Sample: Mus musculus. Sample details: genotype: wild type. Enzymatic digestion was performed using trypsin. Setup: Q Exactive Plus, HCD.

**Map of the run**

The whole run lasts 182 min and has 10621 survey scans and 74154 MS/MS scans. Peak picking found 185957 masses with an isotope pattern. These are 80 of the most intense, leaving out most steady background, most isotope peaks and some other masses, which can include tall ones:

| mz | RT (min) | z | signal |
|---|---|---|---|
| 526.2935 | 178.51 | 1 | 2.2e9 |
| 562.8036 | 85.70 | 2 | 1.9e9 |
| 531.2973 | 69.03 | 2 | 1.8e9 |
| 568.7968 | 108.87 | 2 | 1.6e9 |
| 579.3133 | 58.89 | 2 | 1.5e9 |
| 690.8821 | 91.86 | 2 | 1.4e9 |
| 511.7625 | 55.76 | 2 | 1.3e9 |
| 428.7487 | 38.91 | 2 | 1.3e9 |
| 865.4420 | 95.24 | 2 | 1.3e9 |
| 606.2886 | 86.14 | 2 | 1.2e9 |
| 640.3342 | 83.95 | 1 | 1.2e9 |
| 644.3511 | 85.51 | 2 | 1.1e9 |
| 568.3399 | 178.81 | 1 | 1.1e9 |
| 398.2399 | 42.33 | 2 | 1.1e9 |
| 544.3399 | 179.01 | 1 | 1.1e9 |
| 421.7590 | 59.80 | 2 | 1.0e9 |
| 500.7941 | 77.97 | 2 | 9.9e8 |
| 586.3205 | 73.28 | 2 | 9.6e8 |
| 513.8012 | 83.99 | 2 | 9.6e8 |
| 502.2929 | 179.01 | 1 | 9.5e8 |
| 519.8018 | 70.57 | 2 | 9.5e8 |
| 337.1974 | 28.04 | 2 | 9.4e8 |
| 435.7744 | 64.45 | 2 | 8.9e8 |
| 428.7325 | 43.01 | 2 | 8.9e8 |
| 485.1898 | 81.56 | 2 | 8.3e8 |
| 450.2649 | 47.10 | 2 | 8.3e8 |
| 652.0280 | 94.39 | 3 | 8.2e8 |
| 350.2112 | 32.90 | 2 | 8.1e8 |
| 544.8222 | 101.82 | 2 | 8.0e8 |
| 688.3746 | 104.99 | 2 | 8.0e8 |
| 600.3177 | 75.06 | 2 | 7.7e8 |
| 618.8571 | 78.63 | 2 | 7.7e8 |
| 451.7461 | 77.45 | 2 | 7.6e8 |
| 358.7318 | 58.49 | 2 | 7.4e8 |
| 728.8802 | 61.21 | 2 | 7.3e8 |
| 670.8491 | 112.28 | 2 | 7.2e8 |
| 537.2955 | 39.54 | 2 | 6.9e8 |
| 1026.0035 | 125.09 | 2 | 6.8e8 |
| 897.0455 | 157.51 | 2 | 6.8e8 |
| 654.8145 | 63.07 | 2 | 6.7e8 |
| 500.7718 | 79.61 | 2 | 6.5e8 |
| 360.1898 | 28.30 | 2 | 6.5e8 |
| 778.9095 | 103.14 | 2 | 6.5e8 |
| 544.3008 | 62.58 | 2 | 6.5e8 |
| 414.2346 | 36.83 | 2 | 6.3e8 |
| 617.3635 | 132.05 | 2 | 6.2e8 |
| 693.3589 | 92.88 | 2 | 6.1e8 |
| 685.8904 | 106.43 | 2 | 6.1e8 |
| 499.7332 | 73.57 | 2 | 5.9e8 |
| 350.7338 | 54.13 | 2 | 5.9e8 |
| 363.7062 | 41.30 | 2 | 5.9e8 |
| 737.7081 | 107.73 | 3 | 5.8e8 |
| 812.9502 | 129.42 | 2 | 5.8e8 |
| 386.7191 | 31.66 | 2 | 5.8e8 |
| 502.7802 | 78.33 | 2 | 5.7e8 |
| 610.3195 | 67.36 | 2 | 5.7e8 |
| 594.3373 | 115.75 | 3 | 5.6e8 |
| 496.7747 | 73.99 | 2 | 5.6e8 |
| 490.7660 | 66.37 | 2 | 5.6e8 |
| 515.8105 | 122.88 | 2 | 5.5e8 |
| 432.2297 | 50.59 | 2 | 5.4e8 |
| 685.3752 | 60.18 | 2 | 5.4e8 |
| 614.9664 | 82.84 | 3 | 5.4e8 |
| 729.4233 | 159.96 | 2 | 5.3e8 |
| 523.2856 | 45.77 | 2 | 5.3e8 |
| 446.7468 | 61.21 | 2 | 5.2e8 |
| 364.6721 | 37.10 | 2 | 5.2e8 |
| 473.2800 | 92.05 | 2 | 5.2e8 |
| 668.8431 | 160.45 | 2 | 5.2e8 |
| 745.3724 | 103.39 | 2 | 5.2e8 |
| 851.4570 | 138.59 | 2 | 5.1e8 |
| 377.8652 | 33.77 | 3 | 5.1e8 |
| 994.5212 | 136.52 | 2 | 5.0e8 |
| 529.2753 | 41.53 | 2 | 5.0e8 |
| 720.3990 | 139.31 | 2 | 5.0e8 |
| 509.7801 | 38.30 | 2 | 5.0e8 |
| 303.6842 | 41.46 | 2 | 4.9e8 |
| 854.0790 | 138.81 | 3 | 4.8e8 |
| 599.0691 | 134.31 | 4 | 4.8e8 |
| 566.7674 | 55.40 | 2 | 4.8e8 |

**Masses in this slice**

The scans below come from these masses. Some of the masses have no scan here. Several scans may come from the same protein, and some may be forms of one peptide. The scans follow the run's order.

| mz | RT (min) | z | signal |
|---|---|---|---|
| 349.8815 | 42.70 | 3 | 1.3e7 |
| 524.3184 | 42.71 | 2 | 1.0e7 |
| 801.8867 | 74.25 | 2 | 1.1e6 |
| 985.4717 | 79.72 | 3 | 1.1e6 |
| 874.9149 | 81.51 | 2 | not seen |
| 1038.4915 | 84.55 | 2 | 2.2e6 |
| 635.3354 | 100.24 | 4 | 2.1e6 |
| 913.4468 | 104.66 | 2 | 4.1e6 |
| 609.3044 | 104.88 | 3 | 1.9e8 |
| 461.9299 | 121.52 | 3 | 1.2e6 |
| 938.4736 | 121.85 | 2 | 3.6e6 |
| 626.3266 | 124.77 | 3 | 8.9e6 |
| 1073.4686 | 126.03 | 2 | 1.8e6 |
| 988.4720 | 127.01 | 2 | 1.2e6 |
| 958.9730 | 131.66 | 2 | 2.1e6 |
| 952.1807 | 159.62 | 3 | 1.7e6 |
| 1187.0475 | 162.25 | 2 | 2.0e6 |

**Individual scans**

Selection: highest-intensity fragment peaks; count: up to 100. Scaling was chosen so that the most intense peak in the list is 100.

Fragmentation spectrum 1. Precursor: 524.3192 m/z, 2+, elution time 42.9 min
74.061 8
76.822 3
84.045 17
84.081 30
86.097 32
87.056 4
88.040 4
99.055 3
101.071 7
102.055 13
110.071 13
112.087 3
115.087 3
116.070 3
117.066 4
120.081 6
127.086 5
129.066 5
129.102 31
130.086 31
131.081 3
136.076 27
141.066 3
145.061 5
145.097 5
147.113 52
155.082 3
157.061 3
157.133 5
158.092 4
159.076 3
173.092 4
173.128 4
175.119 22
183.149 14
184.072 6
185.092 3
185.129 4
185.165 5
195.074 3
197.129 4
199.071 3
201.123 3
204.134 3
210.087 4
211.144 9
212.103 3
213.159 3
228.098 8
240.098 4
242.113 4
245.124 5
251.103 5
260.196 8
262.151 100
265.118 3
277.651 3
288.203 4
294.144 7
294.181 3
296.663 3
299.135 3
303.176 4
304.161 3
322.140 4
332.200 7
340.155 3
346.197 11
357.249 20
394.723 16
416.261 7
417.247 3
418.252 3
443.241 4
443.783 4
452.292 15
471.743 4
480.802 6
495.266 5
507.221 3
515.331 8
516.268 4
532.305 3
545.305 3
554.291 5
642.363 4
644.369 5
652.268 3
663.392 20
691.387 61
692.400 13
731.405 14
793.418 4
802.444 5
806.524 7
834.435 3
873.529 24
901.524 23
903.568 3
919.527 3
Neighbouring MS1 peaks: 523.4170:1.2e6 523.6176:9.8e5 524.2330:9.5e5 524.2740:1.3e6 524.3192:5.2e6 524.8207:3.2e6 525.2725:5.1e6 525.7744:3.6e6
Peaks accounted for: 147.113 is y1 +K, 260.196 is y2 +L, 357.249 is y3 +P, 806.524 is y7, 903.568 is y8 +P, 452.292 is y8^2+, 480.802 is y9^2+ +G, 145.061 is b2 +SG, 242.113 is b3 +P, 495.266 is b5 +PR, 296.663 is b6^2+ +P, 691.387 is b7 +V, 346.197 is b7^2+, 394.723 is b8^2+ +P, 901.524 is b9 +L, 129.102 is y1-H2O, 130.086 is y1-NH3, 443.783 is y8-NH3^2+, 117.066 is a2, 663.392 is a7, 873.529 is a9, 294.181 is PVP internal, 84.081 is imm(K-NH3), 86.097 is imm(L/I), 112.087 is imm(R-NH3)
Best match: SGPPRPVPLK (0.99)
From: NADP-dependent malic enzyme, mitochondrial (Me3, Q8BMF3)

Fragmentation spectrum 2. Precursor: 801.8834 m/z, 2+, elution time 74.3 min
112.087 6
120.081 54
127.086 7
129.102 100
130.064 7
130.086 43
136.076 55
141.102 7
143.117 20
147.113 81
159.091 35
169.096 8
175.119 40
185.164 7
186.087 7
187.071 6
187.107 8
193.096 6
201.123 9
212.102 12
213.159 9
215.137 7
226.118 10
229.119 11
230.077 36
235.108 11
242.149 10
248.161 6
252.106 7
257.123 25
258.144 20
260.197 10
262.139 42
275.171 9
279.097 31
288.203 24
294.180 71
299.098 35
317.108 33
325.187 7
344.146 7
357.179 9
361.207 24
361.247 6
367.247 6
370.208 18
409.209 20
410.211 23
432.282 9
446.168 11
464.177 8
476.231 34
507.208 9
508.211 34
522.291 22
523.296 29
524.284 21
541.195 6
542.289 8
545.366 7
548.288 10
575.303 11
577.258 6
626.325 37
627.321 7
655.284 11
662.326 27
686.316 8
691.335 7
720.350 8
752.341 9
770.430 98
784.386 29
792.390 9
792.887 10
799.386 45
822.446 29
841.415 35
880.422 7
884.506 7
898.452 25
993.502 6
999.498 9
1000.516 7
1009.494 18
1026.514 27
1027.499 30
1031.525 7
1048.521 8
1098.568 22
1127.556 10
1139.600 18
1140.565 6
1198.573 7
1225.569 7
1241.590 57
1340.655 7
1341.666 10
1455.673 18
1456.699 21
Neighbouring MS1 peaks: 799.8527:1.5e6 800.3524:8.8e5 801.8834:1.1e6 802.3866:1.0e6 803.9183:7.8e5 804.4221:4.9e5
Peaks accounted for: 147.113 is y1 +K, 275.171 is y2 +Q, 548.288 is y4 +C(+57.02)I, 662.326 is y5 +N, 799.386 is y6 +H, 898.452 is y7 +V, 1026.514 is y8 +Q, 1139.600 is y9 +L, 230.077 is b2 +DN, 317.108 is b3 +S, 464.177 is b4 +F, 577.258 is b5 +L, 129.102 is y1-H2O, 130.086 is y1-NH3, 258.144 is y2-NH3, 1009.494 is y8-NH3, 299.098 is b3-H2O, 446.168 is b4-H2O, 792.887 is precursor-H2O^2+, 120.081 is imm(F)
Best match: DNSFLQVHNC(+57.02)IQK (0.90)
From: Voltage-dependent calcium channel gamma-2 subunit (Cacng2, O88602)

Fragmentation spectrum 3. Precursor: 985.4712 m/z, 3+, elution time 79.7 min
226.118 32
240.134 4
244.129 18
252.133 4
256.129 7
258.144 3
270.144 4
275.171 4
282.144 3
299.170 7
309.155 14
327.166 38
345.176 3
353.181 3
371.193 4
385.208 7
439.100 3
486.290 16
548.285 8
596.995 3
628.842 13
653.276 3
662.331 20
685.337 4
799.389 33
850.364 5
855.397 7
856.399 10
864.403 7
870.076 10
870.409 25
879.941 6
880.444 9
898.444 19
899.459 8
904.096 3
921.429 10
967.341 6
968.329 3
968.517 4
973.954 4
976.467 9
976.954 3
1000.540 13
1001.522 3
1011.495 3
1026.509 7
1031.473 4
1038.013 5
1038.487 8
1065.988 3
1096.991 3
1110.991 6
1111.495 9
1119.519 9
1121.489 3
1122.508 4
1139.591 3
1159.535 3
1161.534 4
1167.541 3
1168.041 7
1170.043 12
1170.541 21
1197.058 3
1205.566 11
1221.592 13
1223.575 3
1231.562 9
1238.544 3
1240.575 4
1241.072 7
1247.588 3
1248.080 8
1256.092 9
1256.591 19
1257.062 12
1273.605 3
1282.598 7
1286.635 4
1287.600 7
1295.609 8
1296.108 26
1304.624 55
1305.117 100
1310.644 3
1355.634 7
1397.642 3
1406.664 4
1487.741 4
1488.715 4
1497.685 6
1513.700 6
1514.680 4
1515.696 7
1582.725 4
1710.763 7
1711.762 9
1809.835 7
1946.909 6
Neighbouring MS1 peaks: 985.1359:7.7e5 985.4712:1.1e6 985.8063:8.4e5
Peaks accounted for: 275.171 is y2 +QK, 548.285 is y4 +C(+57.02)I, 662.331 is y5 +N, 799.389 is y6 +H, 898.444 is y7 +V, 1026.509 is y8 +Q, 1139.591 is y9 +L, 1487.741 is y12 +NSF, 879.941 is y14^2+ +RD, 1119.519 is y18^2+, 1170.043 is y19^2+ +T, 1205.566 is y20^2+ +A, 1256.092 is y21^2+ +T, 1304.624 is y22^2+ +P, 244.129 is b3 +AAT, 345.176 is b4 +T, 258.144 is y2-NH3, 1110.991 is y18-NH3^2+, 1161.534 is y19-NH3^2+, 1197.058 is y20-NH3^2+, 1247.588 is y21-NH3^2+, 1295.609 is y22-H2O^2+, 1296.108 is y22-NH3^2+, 226.118 is b3-H2O, 327.166 is b4-H2O, 252.133 is PTA-H2O internal, 270.144 is PTA internal, 371.193 is ATTP internal, 880.444 is y14^2+ M+1, 1111.495 is y18-NH3^2+ M+1, 1170.541 is y19^2+ M+1, 1248.080 is y21-NH3^2+ M+1, 1256.591 is y21^2+ M+1, 1305.117 is y22^2+ M+1
Best match: AATTPTATYNSDRDNSFLQVHNC(+57.02)IQK with an M+2 precursor (0.99)
From: Voltage-dependent calcium channel gamma-2 subunit (Cacng2, O88602)

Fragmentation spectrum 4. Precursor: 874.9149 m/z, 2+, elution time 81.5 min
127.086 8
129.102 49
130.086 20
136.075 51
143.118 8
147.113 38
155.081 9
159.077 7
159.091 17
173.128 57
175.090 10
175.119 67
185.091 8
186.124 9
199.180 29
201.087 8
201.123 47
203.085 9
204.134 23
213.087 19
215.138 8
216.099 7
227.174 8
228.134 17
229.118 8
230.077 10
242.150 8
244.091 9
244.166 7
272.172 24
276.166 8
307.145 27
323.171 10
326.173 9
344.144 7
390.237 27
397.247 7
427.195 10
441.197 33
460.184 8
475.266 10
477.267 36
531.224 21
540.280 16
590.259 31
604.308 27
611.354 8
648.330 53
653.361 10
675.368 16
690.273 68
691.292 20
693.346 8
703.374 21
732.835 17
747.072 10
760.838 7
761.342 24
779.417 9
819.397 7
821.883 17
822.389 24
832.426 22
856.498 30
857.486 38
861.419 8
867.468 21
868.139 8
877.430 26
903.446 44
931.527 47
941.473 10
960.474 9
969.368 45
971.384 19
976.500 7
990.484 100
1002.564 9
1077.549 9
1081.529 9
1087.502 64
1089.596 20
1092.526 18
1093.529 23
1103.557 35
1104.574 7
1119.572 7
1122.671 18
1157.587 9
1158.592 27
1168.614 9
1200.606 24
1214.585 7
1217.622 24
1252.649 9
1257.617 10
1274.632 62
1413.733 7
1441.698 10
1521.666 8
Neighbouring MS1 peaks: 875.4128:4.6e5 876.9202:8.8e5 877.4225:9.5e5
Peaks accounted for: 175.119 is y1 +R, 276.166 is y2 +T, 475.266 is y4 +QA, 604.308 is y5 +E, 703.374 is y6 +V, 832.426 is y7 +E, 903.446 is y8 +A, 990.484 is y9 +S, 1103.557 is y10 +L, 1217.622 is y11 +N, 1274.632 is y12 +G, 203.085 is b2 +AM, 1200.606 is y11-NH3, 1257.617 is y12-NH3, 693.346 is y13-NH3^2+, 175.090 is a2
Best match: AMGSQGNLSAEVEQATR (0.99)
From: V-type proton ATPase subunit G 2 (Atp6v1g2, Q9WTT4)

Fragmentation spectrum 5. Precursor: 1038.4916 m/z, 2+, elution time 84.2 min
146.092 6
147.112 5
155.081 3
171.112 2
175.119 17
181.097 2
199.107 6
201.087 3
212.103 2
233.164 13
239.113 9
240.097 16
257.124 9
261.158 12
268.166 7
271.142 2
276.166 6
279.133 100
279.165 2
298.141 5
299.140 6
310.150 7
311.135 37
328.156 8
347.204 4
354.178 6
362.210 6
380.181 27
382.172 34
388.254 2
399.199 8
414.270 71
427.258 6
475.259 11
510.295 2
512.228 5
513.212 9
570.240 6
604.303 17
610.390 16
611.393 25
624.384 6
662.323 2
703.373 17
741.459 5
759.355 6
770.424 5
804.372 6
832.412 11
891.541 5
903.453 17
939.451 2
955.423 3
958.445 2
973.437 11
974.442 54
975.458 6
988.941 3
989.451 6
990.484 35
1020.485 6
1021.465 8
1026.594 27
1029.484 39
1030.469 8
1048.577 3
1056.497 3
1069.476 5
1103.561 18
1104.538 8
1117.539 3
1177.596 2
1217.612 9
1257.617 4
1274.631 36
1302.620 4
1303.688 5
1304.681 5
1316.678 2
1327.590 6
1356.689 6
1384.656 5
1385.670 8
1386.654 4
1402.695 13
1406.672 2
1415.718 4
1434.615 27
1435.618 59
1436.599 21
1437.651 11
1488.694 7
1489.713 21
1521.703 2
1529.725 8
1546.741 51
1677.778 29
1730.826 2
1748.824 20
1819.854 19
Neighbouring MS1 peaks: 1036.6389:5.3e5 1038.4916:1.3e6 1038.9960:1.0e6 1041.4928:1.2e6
Compared with scan 4, the neutral mass is about 327.15 Da heavier. Recurring here: that scan's y5, y6, y7, y8, y9, y10, y11 and y12.
Peaks accounted for: 175.119 is y1 +R, 276.166 is y2 +T, 347.204 is y3 +A, 475.259 is y4 +Q, 604.303 is y5 +E, 703.373 is y6 +V, 832.412 is y7 +E, 903.453 is y8 +A, 990.484 is y9 +S, 1103.561 is y10 +L, 1217.612 is y11 +N, 1274.631 is y12 +G, 1402.695 is y13 +Q, 1489.713 is y14 +S, 1546.741 is y15 +G, 1677.778 is y16 +M, 1748.824 is y17 +A, 1819.854 is y18 +A, 257.124 is b2 +QQ, 328.156 is b3 +A, 399.199 is b4 +A, 1257.617 is y12-NH3, 1385.670 is y13-NH3, 1529.725 is y15-NH3, 1730.826 is y17-H2O, 239.113 is b2-H2O, 240.097 is b2-NH3, 310.150 is b3-H2O, 311.135 is b3-NH3, 382.172 is b4-NH3, 512.228 is b5-H2O, 513.212 is b5-NH3, 570.240 is b6-NH3, 1069.476 is b11-NH3, 1029.484 is precursor-H2O^2+, 201.087 is AE internal
Best match: QQAAMGSQGNLSAEVEQATR (0.99)
From: V-type proton ATPase subunit G 2 (Atp6v1g2, Q9WTT4)

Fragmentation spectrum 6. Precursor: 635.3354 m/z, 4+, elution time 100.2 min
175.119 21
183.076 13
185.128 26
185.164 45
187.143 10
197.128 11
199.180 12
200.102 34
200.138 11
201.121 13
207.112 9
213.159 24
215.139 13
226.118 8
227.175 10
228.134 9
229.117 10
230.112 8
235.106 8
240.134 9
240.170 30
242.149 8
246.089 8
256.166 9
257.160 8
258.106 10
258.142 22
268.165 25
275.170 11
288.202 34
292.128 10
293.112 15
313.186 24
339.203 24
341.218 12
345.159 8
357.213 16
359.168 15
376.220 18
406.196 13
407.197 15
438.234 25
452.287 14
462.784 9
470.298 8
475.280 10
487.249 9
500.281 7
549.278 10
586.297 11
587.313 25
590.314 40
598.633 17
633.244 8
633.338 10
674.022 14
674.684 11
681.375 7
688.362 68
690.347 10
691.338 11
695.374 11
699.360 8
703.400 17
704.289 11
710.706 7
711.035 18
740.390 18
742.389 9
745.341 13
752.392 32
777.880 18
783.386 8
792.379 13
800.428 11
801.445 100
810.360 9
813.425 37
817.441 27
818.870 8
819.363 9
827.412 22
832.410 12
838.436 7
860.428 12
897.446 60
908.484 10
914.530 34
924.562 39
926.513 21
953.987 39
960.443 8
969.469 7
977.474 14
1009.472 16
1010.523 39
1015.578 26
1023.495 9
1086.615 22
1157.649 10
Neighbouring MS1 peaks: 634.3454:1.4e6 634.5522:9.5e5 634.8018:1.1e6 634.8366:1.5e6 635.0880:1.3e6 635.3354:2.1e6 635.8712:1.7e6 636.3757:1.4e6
Peaks accounted for: nothing assigned
Best match: not identified

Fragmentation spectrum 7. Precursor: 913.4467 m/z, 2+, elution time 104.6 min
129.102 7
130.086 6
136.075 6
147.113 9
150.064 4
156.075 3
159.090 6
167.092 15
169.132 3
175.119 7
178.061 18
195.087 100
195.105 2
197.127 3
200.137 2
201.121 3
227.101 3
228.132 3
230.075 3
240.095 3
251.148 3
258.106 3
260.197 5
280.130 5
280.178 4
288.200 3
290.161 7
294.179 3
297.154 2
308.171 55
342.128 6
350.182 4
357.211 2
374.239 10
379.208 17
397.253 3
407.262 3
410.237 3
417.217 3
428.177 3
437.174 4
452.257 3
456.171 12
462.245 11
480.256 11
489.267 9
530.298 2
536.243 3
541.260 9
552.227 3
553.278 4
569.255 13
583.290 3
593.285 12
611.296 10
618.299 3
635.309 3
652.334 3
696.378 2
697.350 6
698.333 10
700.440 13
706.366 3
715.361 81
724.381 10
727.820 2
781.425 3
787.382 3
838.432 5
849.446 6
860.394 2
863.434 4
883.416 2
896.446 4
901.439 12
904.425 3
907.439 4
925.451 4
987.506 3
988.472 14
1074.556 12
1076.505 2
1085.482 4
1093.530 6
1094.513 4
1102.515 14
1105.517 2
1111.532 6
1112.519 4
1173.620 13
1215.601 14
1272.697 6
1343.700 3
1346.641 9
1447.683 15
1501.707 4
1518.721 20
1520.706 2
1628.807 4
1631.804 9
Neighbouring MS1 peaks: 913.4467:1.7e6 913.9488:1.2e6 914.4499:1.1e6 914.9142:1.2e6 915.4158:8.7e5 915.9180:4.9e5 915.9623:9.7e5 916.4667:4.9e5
Peaks accounted for: 147.113 is y1 +K, 260.197 is y2 +I, 374.239 is y3 +N, 489.267 is y4 +D, 715.361 is y6 +PE, 901.439 is y7 +W, 988.472 is y8 +S, 1102.515 is y9 +N, 1215.601 is y10 +L, 1346.641 is y11 +M, 1447.683 is y12 +T, 1518.721 is y13 +A, 1631.804 is y14 +I, 195.087 is b2 +GH, 308.171 is b3 +I, 379.208 is b4 +A, 480.256 is b5 +T, 611.296 is b6 +M, 724.381 is b7 +L, 925.451 is b9 +NS, 1111.532 is b10 +W, 129.102 is y1-H2O, 130.086 is y1-NH3, 357.211 is y3-NH3, 697.350 is y6-H2O, 698.333 is y6-NH3, 1085.482 is y9-NH3, 1501.707 is y13-NH3, 290.161 is b3-H2O, 462.245 is b5-H2O, 593.285 is b6-H2O, 706.366 is b7-H2O, 907.439 is b9-H2O, 1093.530 is b10-H2O, 1094.513 is b10-NH3, 167.092 is a2, 280.178 is a3, 200.137 is LN-CO internal, 227.101 is PE internal, 228.132 is LN internal, 230.075 is DN internal, 251.148 is HI internal, 342.128 is PED internal, 417.217 is IATM internal, 456.171 is PEDN internal, 569.255 is PEDNI internal, 159.090 is imm(W)
Best match: GHIATMLNSWPEDNIK (0.99)
From: NADP-dependent malic enzyme, mitochondrial (Me3, Q8BMF3)

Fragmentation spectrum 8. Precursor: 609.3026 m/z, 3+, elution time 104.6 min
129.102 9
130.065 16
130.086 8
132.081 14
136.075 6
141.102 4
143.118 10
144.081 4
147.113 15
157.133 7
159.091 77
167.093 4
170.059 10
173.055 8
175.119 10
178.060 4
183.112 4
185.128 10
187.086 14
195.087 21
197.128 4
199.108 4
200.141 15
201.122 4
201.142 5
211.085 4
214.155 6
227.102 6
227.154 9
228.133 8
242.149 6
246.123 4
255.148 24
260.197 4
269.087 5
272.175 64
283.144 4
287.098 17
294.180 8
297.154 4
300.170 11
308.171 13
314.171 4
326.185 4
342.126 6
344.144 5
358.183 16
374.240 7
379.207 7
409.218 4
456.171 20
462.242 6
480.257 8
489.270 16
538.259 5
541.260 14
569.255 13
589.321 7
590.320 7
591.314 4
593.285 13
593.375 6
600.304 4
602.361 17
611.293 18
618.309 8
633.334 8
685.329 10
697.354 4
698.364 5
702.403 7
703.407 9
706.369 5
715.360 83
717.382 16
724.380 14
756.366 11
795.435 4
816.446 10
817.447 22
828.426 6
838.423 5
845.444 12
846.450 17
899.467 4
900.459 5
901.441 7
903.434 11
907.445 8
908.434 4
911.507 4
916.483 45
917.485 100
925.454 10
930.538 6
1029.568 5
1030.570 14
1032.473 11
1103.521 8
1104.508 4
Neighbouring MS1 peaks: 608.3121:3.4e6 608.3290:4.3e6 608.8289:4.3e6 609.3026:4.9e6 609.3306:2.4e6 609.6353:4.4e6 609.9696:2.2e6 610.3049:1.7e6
The same neutral mass as scan 7, in a different charge state and at about the same time. The peaks in common include that scan's b7, b9, y1, y2, y3, y4, y6 and y7.
Peaks accounted for: 147.113 is y1 +K, 260.197 is y2 +I, 374.240 is y3 +N, 489.270 is y4 +D, 618.309 is y5 +E, 715.360 is y6 +P, 358.183 is y6^2+, 901.441 is y7 +W, 195.087 is b2 +GH, 308.171 is b3 +I, 379.207 is b4 +A, 480.257 is b5 +T, 611.293 is b6 +M, 724.380 is b7 +L, 838.423 is b8 +N, 925.454 is b9 +S, 129.102 is y1-H2O, 130.086 is y1-NH3, 600.304 is y5-H2O, 697.354 is y6-H2O, 462.242 is b5-H2O, 593.285 is b6-H2O, 706.369 is b7-H2O, 907.445 is b9-H2O, 908.434 is b9-NH3, 167.093 is a2, 342.126 is PED internal, 456.171 is PEDN internal, 569.255 is PEDNI internal, 159.091 is imm(W)
Best match: GHIATMLNSWPEDNIK (0.99)
From: NADP-dependent malic enzyme, mitochondrial (Me3, Q8BMF3)
Another precursor seems to contribute: IAEFAFEYAR/2 at m/z 608.80, with 175.119 is y1, 185.128 is b2, 314.171 is b3, 409.218 is y3, 538.259 is y4, 685.329 is y5, 756.366 is y6, 903.434 is y7, 1032.473 is y8, 1103.521 is y9

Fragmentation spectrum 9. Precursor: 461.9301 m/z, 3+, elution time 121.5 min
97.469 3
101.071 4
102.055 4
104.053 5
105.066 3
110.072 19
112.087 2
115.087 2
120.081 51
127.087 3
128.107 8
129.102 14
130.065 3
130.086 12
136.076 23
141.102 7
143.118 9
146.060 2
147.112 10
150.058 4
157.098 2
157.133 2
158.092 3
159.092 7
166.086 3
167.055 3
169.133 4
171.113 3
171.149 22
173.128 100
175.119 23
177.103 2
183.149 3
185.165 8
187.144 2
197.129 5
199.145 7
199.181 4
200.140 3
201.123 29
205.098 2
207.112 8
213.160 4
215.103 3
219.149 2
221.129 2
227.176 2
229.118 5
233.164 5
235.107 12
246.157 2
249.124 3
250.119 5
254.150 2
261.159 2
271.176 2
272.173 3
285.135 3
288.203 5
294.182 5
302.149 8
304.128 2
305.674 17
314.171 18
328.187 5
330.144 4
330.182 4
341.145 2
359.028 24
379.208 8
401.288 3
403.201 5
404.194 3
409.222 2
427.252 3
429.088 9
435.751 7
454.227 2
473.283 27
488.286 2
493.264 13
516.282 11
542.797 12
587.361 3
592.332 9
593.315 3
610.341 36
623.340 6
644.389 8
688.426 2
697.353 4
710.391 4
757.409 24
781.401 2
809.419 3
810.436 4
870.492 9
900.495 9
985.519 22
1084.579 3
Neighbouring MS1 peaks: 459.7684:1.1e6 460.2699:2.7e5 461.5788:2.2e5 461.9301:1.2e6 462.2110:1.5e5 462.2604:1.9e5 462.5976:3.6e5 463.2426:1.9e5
Peaks accounted for: 175.119 is y1 +R, 288.203 is y2 +L, 473.283 is y4 +GQ, 610.341 is y5 +H, 305.674 is y5^2+, 757.409 is y6 +F, 379.208 is y6^2+, 870.492 is y7 +L, 435.751 is y7^2+, 985.519 is y8 +D, 493.264 is y8^2+, 1084.579 is y9 +V, 542.797 is y9^2+, 592.332 is y10^2+ +V, 201.123 is b2 +SI, 158.092 is y1-NH3, 271.176 is y2-NH3, 593.315 is y5-NH3, 173.128 is a2, 171.149 is VV-CO internal, 185.165 is IV-CO internal, 199.145 is VV internal, 213.160 is IV internal, 215.103 is VD internal, 229.118 is DL internal, 233.164 is LF-CO internal, 261.159 is LF internal, 285.135 is FH internal, 314.171 is VVD internal, 328.187 is VDL internal, 427.252 is IVVD internal, 101.071 is imm(Q), 110.072 is imm(H), 112.087 is imm(R-NH3), 120.081 is imm(F)
Best match: SIVVDLFHGQLR (0.99)
From: Ubiquitin carboxyl-terminal hydrolase 32 (Usp32, F8VPZ3)

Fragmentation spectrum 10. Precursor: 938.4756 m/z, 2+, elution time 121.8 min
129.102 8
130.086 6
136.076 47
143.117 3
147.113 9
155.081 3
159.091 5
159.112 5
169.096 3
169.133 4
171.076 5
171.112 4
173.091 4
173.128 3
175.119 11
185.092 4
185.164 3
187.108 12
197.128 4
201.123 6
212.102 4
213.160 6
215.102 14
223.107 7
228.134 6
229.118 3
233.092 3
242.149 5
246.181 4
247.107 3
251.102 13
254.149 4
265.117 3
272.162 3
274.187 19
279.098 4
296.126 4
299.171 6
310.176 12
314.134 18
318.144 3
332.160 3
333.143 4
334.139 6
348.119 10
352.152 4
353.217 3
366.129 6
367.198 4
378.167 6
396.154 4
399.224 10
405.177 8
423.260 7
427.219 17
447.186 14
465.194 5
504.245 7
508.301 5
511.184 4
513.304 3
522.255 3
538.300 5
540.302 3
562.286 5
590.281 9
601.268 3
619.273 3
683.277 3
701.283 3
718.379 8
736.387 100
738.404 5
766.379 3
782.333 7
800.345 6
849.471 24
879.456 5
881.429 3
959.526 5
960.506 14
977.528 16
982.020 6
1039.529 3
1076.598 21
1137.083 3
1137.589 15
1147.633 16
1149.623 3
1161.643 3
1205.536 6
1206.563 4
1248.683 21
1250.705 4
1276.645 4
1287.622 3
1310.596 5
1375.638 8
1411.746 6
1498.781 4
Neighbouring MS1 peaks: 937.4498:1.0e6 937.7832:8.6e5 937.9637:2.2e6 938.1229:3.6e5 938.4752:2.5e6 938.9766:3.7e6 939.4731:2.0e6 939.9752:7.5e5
Peaks accounted for: 147.113 is y1 +K, 310.176 is y2 +Y, 423.260 is y3 +I, 736.387 is y6 +PTD, 849.471 is y7 +I, 977.528 is y8 +Q, 1076.598 is y9 +V, 1147.633 is y10 +A, 1248.683 is y11 +T, 1411.746 is y12 +Y, 1498.781 is y13 +S, 215.102 is b2 +VN(+0.98), 378.167 is b3 +Y, 465.194 is b4 +S, 800.345 is b7 +YTA, 129.102 is y1-H2O, 130.086 is y1-NH3, 718.379 is y6-H2O, 959.526 is y8-H2O, 960.506 is y8-NH3, 447.186 is b4-H2O, 782.333 is b7-H2O, 187.108 is a2, 143.117 is AV-CO internal, 155.081 is TA-H2O internal, 171.112 is AV internal, 173.091 is TA internal, 201.123 is DI-CO internal, 223.107 is YS-CO internal, 228.134 is VQ internal, 229.118 is DI internal, 233.092 is YS-H2O internal, 242.149 is QI internal, 247.107 is YT-H2O internal, 251.102 is YS internal, 254.149 is TAV-H2O internal, 265.117 is YT internal, 272.162 is TAV internal, 279.098 is N(+0.98)Y internal, 296.126 is PTD-H2O internal, 299.171 is AVQ internal, 314.134 is PTD internal, 334.139 is SYT-H2O internal, 348.119 is N(+0.98)YS-H2O internal, 352.152 is SYT internal, 366.129 is N(+0.98)YS internal, 427.219 is IPTD internal, 590.281 is PTDIY internal, 136.076 is imm(Y)
Best match: VN(+0.98)YSYTAVQIPTDIYK (0.98)
From: Voltage-dependent calcium channel subunit alpha-2/delta-2 (Cacna2d2, Q6PHS9)

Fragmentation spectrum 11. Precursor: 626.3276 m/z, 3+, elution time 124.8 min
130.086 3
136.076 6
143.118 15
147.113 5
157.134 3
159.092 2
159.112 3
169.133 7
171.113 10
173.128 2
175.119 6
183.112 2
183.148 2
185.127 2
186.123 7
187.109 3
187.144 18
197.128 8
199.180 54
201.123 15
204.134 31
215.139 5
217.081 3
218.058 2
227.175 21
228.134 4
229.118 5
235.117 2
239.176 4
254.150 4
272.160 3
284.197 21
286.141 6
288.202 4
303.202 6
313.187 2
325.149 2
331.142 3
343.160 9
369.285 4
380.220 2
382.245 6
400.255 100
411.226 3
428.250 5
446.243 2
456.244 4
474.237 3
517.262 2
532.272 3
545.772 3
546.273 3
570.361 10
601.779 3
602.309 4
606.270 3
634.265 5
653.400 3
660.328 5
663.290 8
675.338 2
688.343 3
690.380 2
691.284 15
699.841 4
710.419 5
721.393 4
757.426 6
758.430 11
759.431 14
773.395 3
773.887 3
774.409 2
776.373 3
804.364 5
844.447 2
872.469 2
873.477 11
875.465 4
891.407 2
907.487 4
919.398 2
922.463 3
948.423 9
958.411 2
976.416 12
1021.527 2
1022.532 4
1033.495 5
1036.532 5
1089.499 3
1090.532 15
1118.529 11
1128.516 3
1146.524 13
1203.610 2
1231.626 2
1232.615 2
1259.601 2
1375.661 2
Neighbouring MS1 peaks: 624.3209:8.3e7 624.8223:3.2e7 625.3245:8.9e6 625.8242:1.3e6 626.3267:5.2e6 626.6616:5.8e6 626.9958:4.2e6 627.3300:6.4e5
Peaks accounted for: 147.113 is y1 +K, 204.134 is y2 +G, 303.202 is y3 +V, 400.255 is y4 +P, 570.361 is y6 +GI, 758.430 is y8 +GM, 171.113 is b1 +(+57.02)-I, 284.197 is b2 +L, 130.086 is y1-NH3, 186.123 is y2-H2O, 187.109 is y2-NH3, 382.245 is y4-H2O, 143.118 is a1, 228.134 is GLG internal, 254.150 is PVG internal, 286.141 is LGD internal, 331.142 is LGC(+57.02) internal, 343.160 is GLGD internal, 136.076 is imm(Y)
Best match: (+57.02)-ILGLGDLGC(+57.02)YGMGIPVGK (0.25); or anything else (0.75)
From: NADP-dependent malic enzyme, mitochondrial (Me3, Q8BMF3), if the peptide is right

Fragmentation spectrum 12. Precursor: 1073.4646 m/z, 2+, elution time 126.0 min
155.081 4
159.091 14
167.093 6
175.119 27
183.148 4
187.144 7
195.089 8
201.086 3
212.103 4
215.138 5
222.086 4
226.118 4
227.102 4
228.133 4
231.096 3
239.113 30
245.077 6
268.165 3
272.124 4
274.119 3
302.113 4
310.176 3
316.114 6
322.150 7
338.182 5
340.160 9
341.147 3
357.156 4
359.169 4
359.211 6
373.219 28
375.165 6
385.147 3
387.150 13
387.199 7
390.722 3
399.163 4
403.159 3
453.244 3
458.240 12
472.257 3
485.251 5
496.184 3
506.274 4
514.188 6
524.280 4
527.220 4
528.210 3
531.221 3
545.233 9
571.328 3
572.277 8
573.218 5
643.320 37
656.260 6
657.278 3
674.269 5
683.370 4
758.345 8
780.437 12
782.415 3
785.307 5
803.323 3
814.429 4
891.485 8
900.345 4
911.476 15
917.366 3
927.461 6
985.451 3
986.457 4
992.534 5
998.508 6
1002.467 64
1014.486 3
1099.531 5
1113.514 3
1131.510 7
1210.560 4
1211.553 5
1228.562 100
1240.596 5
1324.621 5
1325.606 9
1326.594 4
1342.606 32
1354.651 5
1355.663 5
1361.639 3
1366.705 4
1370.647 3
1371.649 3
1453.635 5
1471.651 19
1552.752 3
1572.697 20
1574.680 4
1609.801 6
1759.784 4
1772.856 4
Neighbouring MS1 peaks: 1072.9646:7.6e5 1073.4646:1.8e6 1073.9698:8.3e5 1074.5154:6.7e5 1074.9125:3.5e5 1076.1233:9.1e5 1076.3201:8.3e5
Peaks accounted for: 175.119 is y1 +R, 338.182 is y2 +Y, 485.251 is y3 +F, 572.277 is y4 +S, 643.320 is y5 +A, 758.345 is y6 +N(+0.98), 1002.467 is y8 +PF, 1131.510 is y9 +E, 1228.562 is y10 +P, 1342.606 is y11 +N, 1471.651 is y12 +E, 1572.697 is y13 +T, 272.124 is b3 +AAE, 387.150 is b4 +D, 803.323 is b7 +WTE, 917.366 is b8 +N, 1210.560 is y10-H2O, 1453.635 is y12-H2O, 785.307 is b7-H2O, 900.345 is b8-NH3, 201.086 is AE internal, 212.103 is NP internal, 227.102 is PE internal, 231.096 is TE internal, 245.077 is ED internal, 274.119 is DW-CO internal, 302.113 is DW internal, 316.114 is AED internal, 341.147 is ENP internal, 403.159 is DWT internal, 531.221 is WTEN internal, 159.091 is imm(W), 1211.553 is y10-H2O M+1
Best match: AAEDWTENPEPFN(+0.98)ASFYR with an M+1 precursor (0.90)
From: Voltage-dependent calcium channel subunit alpha-2/delta-2 (Cacna2d2, Q6PHS9)

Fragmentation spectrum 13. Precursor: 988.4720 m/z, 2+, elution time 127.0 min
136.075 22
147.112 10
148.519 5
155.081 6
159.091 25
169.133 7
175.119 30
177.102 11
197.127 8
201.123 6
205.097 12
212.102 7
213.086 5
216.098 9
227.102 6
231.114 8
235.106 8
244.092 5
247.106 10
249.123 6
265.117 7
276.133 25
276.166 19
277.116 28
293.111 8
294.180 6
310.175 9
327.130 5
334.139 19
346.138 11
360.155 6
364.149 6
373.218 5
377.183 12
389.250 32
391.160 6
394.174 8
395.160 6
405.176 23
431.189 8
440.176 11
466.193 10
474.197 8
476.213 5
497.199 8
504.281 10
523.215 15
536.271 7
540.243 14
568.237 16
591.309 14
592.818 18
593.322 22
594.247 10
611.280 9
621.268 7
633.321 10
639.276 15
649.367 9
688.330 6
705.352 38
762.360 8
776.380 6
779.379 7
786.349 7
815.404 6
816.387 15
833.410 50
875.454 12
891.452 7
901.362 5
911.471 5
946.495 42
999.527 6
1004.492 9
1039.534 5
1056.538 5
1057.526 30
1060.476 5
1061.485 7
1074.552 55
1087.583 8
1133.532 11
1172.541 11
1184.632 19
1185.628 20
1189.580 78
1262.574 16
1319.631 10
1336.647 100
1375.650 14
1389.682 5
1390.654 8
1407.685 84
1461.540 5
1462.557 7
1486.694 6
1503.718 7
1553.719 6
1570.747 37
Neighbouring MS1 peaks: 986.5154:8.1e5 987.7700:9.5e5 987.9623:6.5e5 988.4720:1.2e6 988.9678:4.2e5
Peaks accounted for: 175.119 is y1 +R, 276.166 is y2 +T, 389.250 is y3 +I, 504.281 is y4 +N(+0.98), 591.309 is y5 +S, 705.352 is y6 +N, 833.410 is y7 +Q, 946.495 is y8 +L, 1074.552 is y9 +Q, 1189.580 is y10 +D, 1336.647 is y11 +F, 1407.685 is y12 +A, 1570.747 is y13 +Y, 276.133 is b3 +AGF, 405.176 is b4 +E, 568.237 is b5 +Y, 639.276 is b6 +A, 786.349 is b7 +F, 688.330 is y6-NH3, 815.404 is y7-H2O, 816.387 is y7-NH3, 1056.538 is y9-H2O, 1057.526 is y9-NH3, 1319.631 is y11-NH3, 1389.682 is y12-H2O, 1390.654 is y12-NH3, 1553.719 is y13-NH3, 621.268 is b6-H2O, 377.183 is a4, 540.243 is a5, 611.280 is a6, 177.102 is GF-CO internal, 205.097 is GF internal, 216.098 is DQ-CO internal, 235.106 is YA internal, 244.092 is DQ internal, 249.123 is FE-CO internal, 265.117 is EY-CO internal, 277.116 is FE internal, 293.111 is EY internal, 334.139 is GFE internal, 346.138 is EYA-H2O internal, 364.149 is EYA internal, 391.160 is FDQ internal, 497.199 is GFEY internal, 136.075 is imm(Y)
Best match: AGFEYAFDQLQNSN(+0.98)ITR with an M+1 precursor (0.90)
From: Voltage-dependent calcium channel subunit alpha-2/delta-2 (Cacna2d2, Q6PHS9)

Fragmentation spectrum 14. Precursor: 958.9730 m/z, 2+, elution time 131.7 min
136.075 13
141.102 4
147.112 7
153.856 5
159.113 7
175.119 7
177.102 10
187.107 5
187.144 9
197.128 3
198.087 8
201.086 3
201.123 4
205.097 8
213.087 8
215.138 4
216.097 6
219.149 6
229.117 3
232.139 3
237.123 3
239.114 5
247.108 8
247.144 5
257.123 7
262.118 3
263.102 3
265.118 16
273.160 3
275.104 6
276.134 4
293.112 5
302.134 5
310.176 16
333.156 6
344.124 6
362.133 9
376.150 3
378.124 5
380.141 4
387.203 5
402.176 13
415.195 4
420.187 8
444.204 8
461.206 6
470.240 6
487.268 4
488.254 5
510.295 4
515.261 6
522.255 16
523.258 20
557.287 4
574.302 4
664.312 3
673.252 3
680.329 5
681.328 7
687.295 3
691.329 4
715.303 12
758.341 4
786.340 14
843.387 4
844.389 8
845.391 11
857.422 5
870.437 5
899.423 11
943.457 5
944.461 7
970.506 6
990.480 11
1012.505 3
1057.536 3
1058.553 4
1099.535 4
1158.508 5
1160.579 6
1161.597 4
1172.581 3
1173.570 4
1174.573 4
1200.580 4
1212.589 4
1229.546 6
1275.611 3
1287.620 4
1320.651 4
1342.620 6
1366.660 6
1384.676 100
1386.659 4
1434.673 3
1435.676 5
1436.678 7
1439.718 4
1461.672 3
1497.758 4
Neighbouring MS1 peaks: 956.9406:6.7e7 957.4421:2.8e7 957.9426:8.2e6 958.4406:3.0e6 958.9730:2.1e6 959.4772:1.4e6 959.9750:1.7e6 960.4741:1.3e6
Peaks accounted for: 175.119 is y1 +R, 857.422 is y7, 970.506 is y8 +I, 1099.535 is y9 +E, 1200.580 is y10 +T, 1287.620 is y11 +S, 1384.676 is y12 +P, 1497.758 is y13 +L, 205.097 is b2 +GF, 420.187 is b4 +NT, 1366.660 is y12-H2O, 402.176 is b4-H2O, 515.261 is b5-H2O, 177.102 is a2, 461.206 is EISM internal, 136.075 is imm(Y)
Best match: GFNTLPSTEISMYTLSR (0.99)
From: Voltage-dependent calcium channel gamma-2 subunit (Cacng2, O88602)

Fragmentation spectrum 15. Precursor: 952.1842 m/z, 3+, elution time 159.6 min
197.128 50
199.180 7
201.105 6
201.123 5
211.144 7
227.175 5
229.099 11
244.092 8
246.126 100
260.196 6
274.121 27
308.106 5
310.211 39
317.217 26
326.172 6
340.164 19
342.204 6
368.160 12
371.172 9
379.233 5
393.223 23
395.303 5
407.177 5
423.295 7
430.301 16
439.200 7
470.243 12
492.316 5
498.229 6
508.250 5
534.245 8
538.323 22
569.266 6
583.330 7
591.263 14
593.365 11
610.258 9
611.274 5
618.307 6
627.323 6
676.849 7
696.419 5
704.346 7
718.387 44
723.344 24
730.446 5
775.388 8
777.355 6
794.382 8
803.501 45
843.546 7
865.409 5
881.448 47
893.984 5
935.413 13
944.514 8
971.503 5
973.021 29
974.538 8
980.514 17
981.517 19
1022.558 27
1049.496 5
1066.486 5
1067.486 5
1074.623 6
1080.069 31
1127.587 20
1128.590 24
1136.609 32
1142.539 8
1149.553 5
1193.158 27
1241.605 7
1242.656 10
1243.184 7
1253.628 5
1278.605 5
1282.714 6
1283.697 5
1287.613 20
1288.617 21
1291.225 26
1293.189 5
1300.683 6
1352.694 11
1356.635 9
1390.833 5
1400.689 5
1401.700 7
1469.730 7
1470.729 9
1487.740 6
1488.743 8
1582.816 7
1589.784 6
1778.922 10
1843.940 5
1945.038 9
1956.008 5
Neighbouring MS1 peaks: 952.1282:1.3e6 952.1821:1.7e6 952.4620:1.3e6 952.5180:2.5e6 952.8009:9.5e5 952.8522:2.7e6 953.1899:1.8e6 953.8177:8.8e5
Peaks accounted for: 260.196 is y2 +LK, 317.217 is y3 +G, 430.301 is y4 +I, 593.365 is y5 +Y, 803.501 is y7 +PL, 1074.623 is y9 +RD, 893.984 is y15^2+, 944.514 is y16^2+ +T, 1945.038 is y17 +G, 973.021 is y17^2+, 1022.558 is y18^2+ +V, 1080.069 is y19^2+ +D, 1136.609 is y20^2+ +L, 1193.158 is y21^2+ +L, 1291.225 is y23^2+ +PV, 274.121 is b2 +C(+57.02)L, 371.172 is b3 +P, 470.243 is b4 +V, 583.330 is b5 +L, 696.419 is b6 +L, 1282.714 is y23-NH3^2+, 246.126 is a2, 310.211 is LPV internal, 326.172 is DPL internal, 342.204 is LLD internal, 423.295 is LPVL internal, 538.323 is PVLLD internal
Best match: C(+57.02)LPVLLDVGTNNEELLRDPLYIGLK (0.99)
From: NADP-dependent malic enzyme, mitochondrial (Me3, Q8BMF3)

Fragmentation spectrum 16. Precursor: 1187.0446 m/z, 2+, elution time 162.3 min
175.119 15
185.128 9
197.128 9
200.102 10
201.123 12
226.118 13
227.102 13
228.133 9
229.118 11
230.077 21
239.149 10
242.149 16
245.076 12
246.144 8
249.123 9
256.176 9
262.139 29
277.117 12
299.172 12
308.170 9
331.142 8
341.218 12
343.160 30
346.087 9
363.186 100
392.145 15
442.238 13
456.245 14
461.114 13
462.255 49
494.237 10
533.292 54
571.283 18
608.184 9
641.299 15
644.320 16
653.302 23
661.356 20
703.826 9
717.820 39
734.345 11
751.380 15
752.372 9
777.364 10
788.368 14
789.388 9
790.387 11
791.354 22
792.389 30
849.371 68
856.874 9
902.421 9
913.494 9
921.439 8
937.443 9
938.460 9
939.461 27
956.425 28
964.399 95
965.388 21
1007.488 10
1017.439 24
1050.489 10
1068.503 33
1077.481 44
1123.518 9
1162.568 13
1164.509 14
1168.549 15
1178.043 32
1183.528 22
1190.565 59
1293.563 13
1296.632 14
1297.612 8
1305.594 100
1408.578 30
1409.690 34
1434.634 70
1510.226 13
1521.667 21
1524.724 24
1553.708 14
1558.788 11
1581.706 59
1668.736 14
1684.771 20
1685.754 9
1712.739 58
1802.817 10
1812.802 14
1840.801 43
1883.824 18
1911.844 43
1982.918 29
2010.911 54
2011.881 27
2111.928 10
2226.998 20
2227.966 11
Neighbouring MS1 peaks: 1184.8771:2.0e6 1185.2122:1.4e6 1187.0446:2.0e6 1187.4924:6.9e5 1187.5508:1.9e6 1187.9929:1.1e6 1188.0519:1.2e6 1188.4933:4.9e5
Peaks accounted for: 262.139 is y2 +DK, 363.186 is y3 +T, 462.255 is y4 +V, 533.292 is y5 +A, 661.356 is y6 +Q, 792.389 is y7 +M, 939.461 is y8 +F, 1068.503 is y9 +E, 1183.528 is y10 +D, 1409.690 is y12 +LL, 1524.724 is y13 +D, 1802.817 is y15 +YD, 256.176 is b2 +VR, 442.238 is b4 +GE, 571.283 is b5 +E, 734.345 is b6 +Y, 849.371 is b7 +D, 964.399 is b8 +D, 1077.481 is b9 +L, 1190.565 is b10 +L, 1305.594 is b11 +D, 653.302 is b11^2+, 1434.634 is b12 +E, 717.820 is b12^2+, 1581.706 is b13 +F, 791.354 is b13^2+, 1712.739 is b14 +M, 856.874 is b14^2+, 1840.801 is b15 +Q, 1911.844 is b16 +A, 956.425 is b16^2+, 2010.911 is b17 +V, 2226.998 is b19 +TD, 644.320 is y6-NH3, 921.439 is y8-H2O, 1050.489 is y9-H2O, 239.149 is b2-NH3, 1162.568 is a10, 1553.708 is a13, 1812.802 is a15, 1982.918 is a17, 1178.043 is precursor-H2O^2+, 200.102 is QA internal, 201.123 is VT internal, 229.118 is DL internal, 245.076 is DE internal, 249.123 is EF-CO internal, 277.117 is EF internal, 299.172 is QAV internal, 331.142 is MQA internal, 392.145 is DEF internal
Best match: VRGEEYDDLLDEFMQAVTDK (0.99)
From: NADP-dependent malic enzyme, mitochondrial (Me3, Q8BMF3)

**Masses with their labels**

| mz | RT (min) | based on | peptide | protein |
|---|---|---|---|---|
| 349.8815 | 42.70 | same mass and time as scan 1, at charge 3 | SGPPRPVPLK | Me3 |
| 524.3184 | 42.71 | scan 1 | SGPPRPVPLK | Me3 |
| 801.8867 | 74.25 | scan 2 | DNSFLQVHNC(+57.02)IQK | Cacng2 |
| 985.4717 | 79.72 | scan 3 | AATTPTATYNSDRDNSFLQVHNC(+57.02)IQK with an M+2 precursor | Cacng2 |
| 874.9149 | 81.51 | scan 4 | AMGSQGNLSAEVEQATR | Atp6v1g2 |
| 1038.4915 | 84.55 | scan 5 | QQAAMGSQGNLSAEVEQATR | Atp6v1g2 |
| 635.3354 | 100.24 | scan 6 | unlabelled | - |
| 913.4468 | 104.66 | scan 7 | GHIATMLNSWPEDNIK | Me3 |
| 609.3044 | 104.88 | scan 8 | GHIATMLNSWPEDNIK | Me3 |
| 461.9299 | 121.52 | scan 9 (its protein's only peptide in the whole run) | SIVVDLFHGQLR | Usp32 (rests on one peptide) |
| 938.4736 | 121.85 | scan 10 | VN(+0.98)YSYTAVQIPTDIYK | Cacna2d2 |
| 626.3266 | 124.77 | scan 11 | (+57.02)-ILGLGDLGC(+57.02)YGMGIPVGK (only a guess) | Me3, if the peptide is right |
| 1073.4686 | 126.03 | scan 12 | AAEDWTENPEPFN(+0.98)ASFYR with an M+1 precursor | Cacna2d2 |
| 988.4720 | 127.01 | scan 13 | AGFEYAFDQLQNSN(+0.98)ITR with an M+1 precursor | Cacna2d2 |
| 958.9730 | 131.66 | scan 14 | GFNTLPSTEISMYTLSR | Cacng2 |
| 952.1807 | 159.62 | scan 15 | C(+57.02)LPVLLDVGTNNEELLRDPLYIGLK | Me3 |
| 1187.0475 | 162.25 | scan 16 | VRGEEYDDLLDEFMQAVTDK | Me3 |

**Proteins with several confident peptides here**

- Scans 1, 7, 8, 15 and 16: 4 peptides of NADP-dependent malic enzyme, mitochondrial (Me3, Q8BMF3). These scans cover residues 38-47, 166-181, 223-247 and 251-270 of its 604 residues. Scan 11 may belong here too.
- Scans 2, 3 and 14: 3 peptides of Voltage-dependent calcium channel gamma-2 subunit (Cacng2, O88602). These scans cover residues 259-275 and 280-305 of its 323 residues.
- Scans 4 and 5: 2 peptides of V-type proton ATPase subunit G 2 (Atp6v1g2, Q9WTT4). These scans cover residues 59-78 of its 118 residues.
- Scans 10, 12 and 13: 3 peptides of Voltage-dependent calcium channel subunit alpha-2/delta-2 (Cacna2d2, Q6PHS9). These scans cover residues 204-219, 376-392 and 777-794 of its 1154 residues.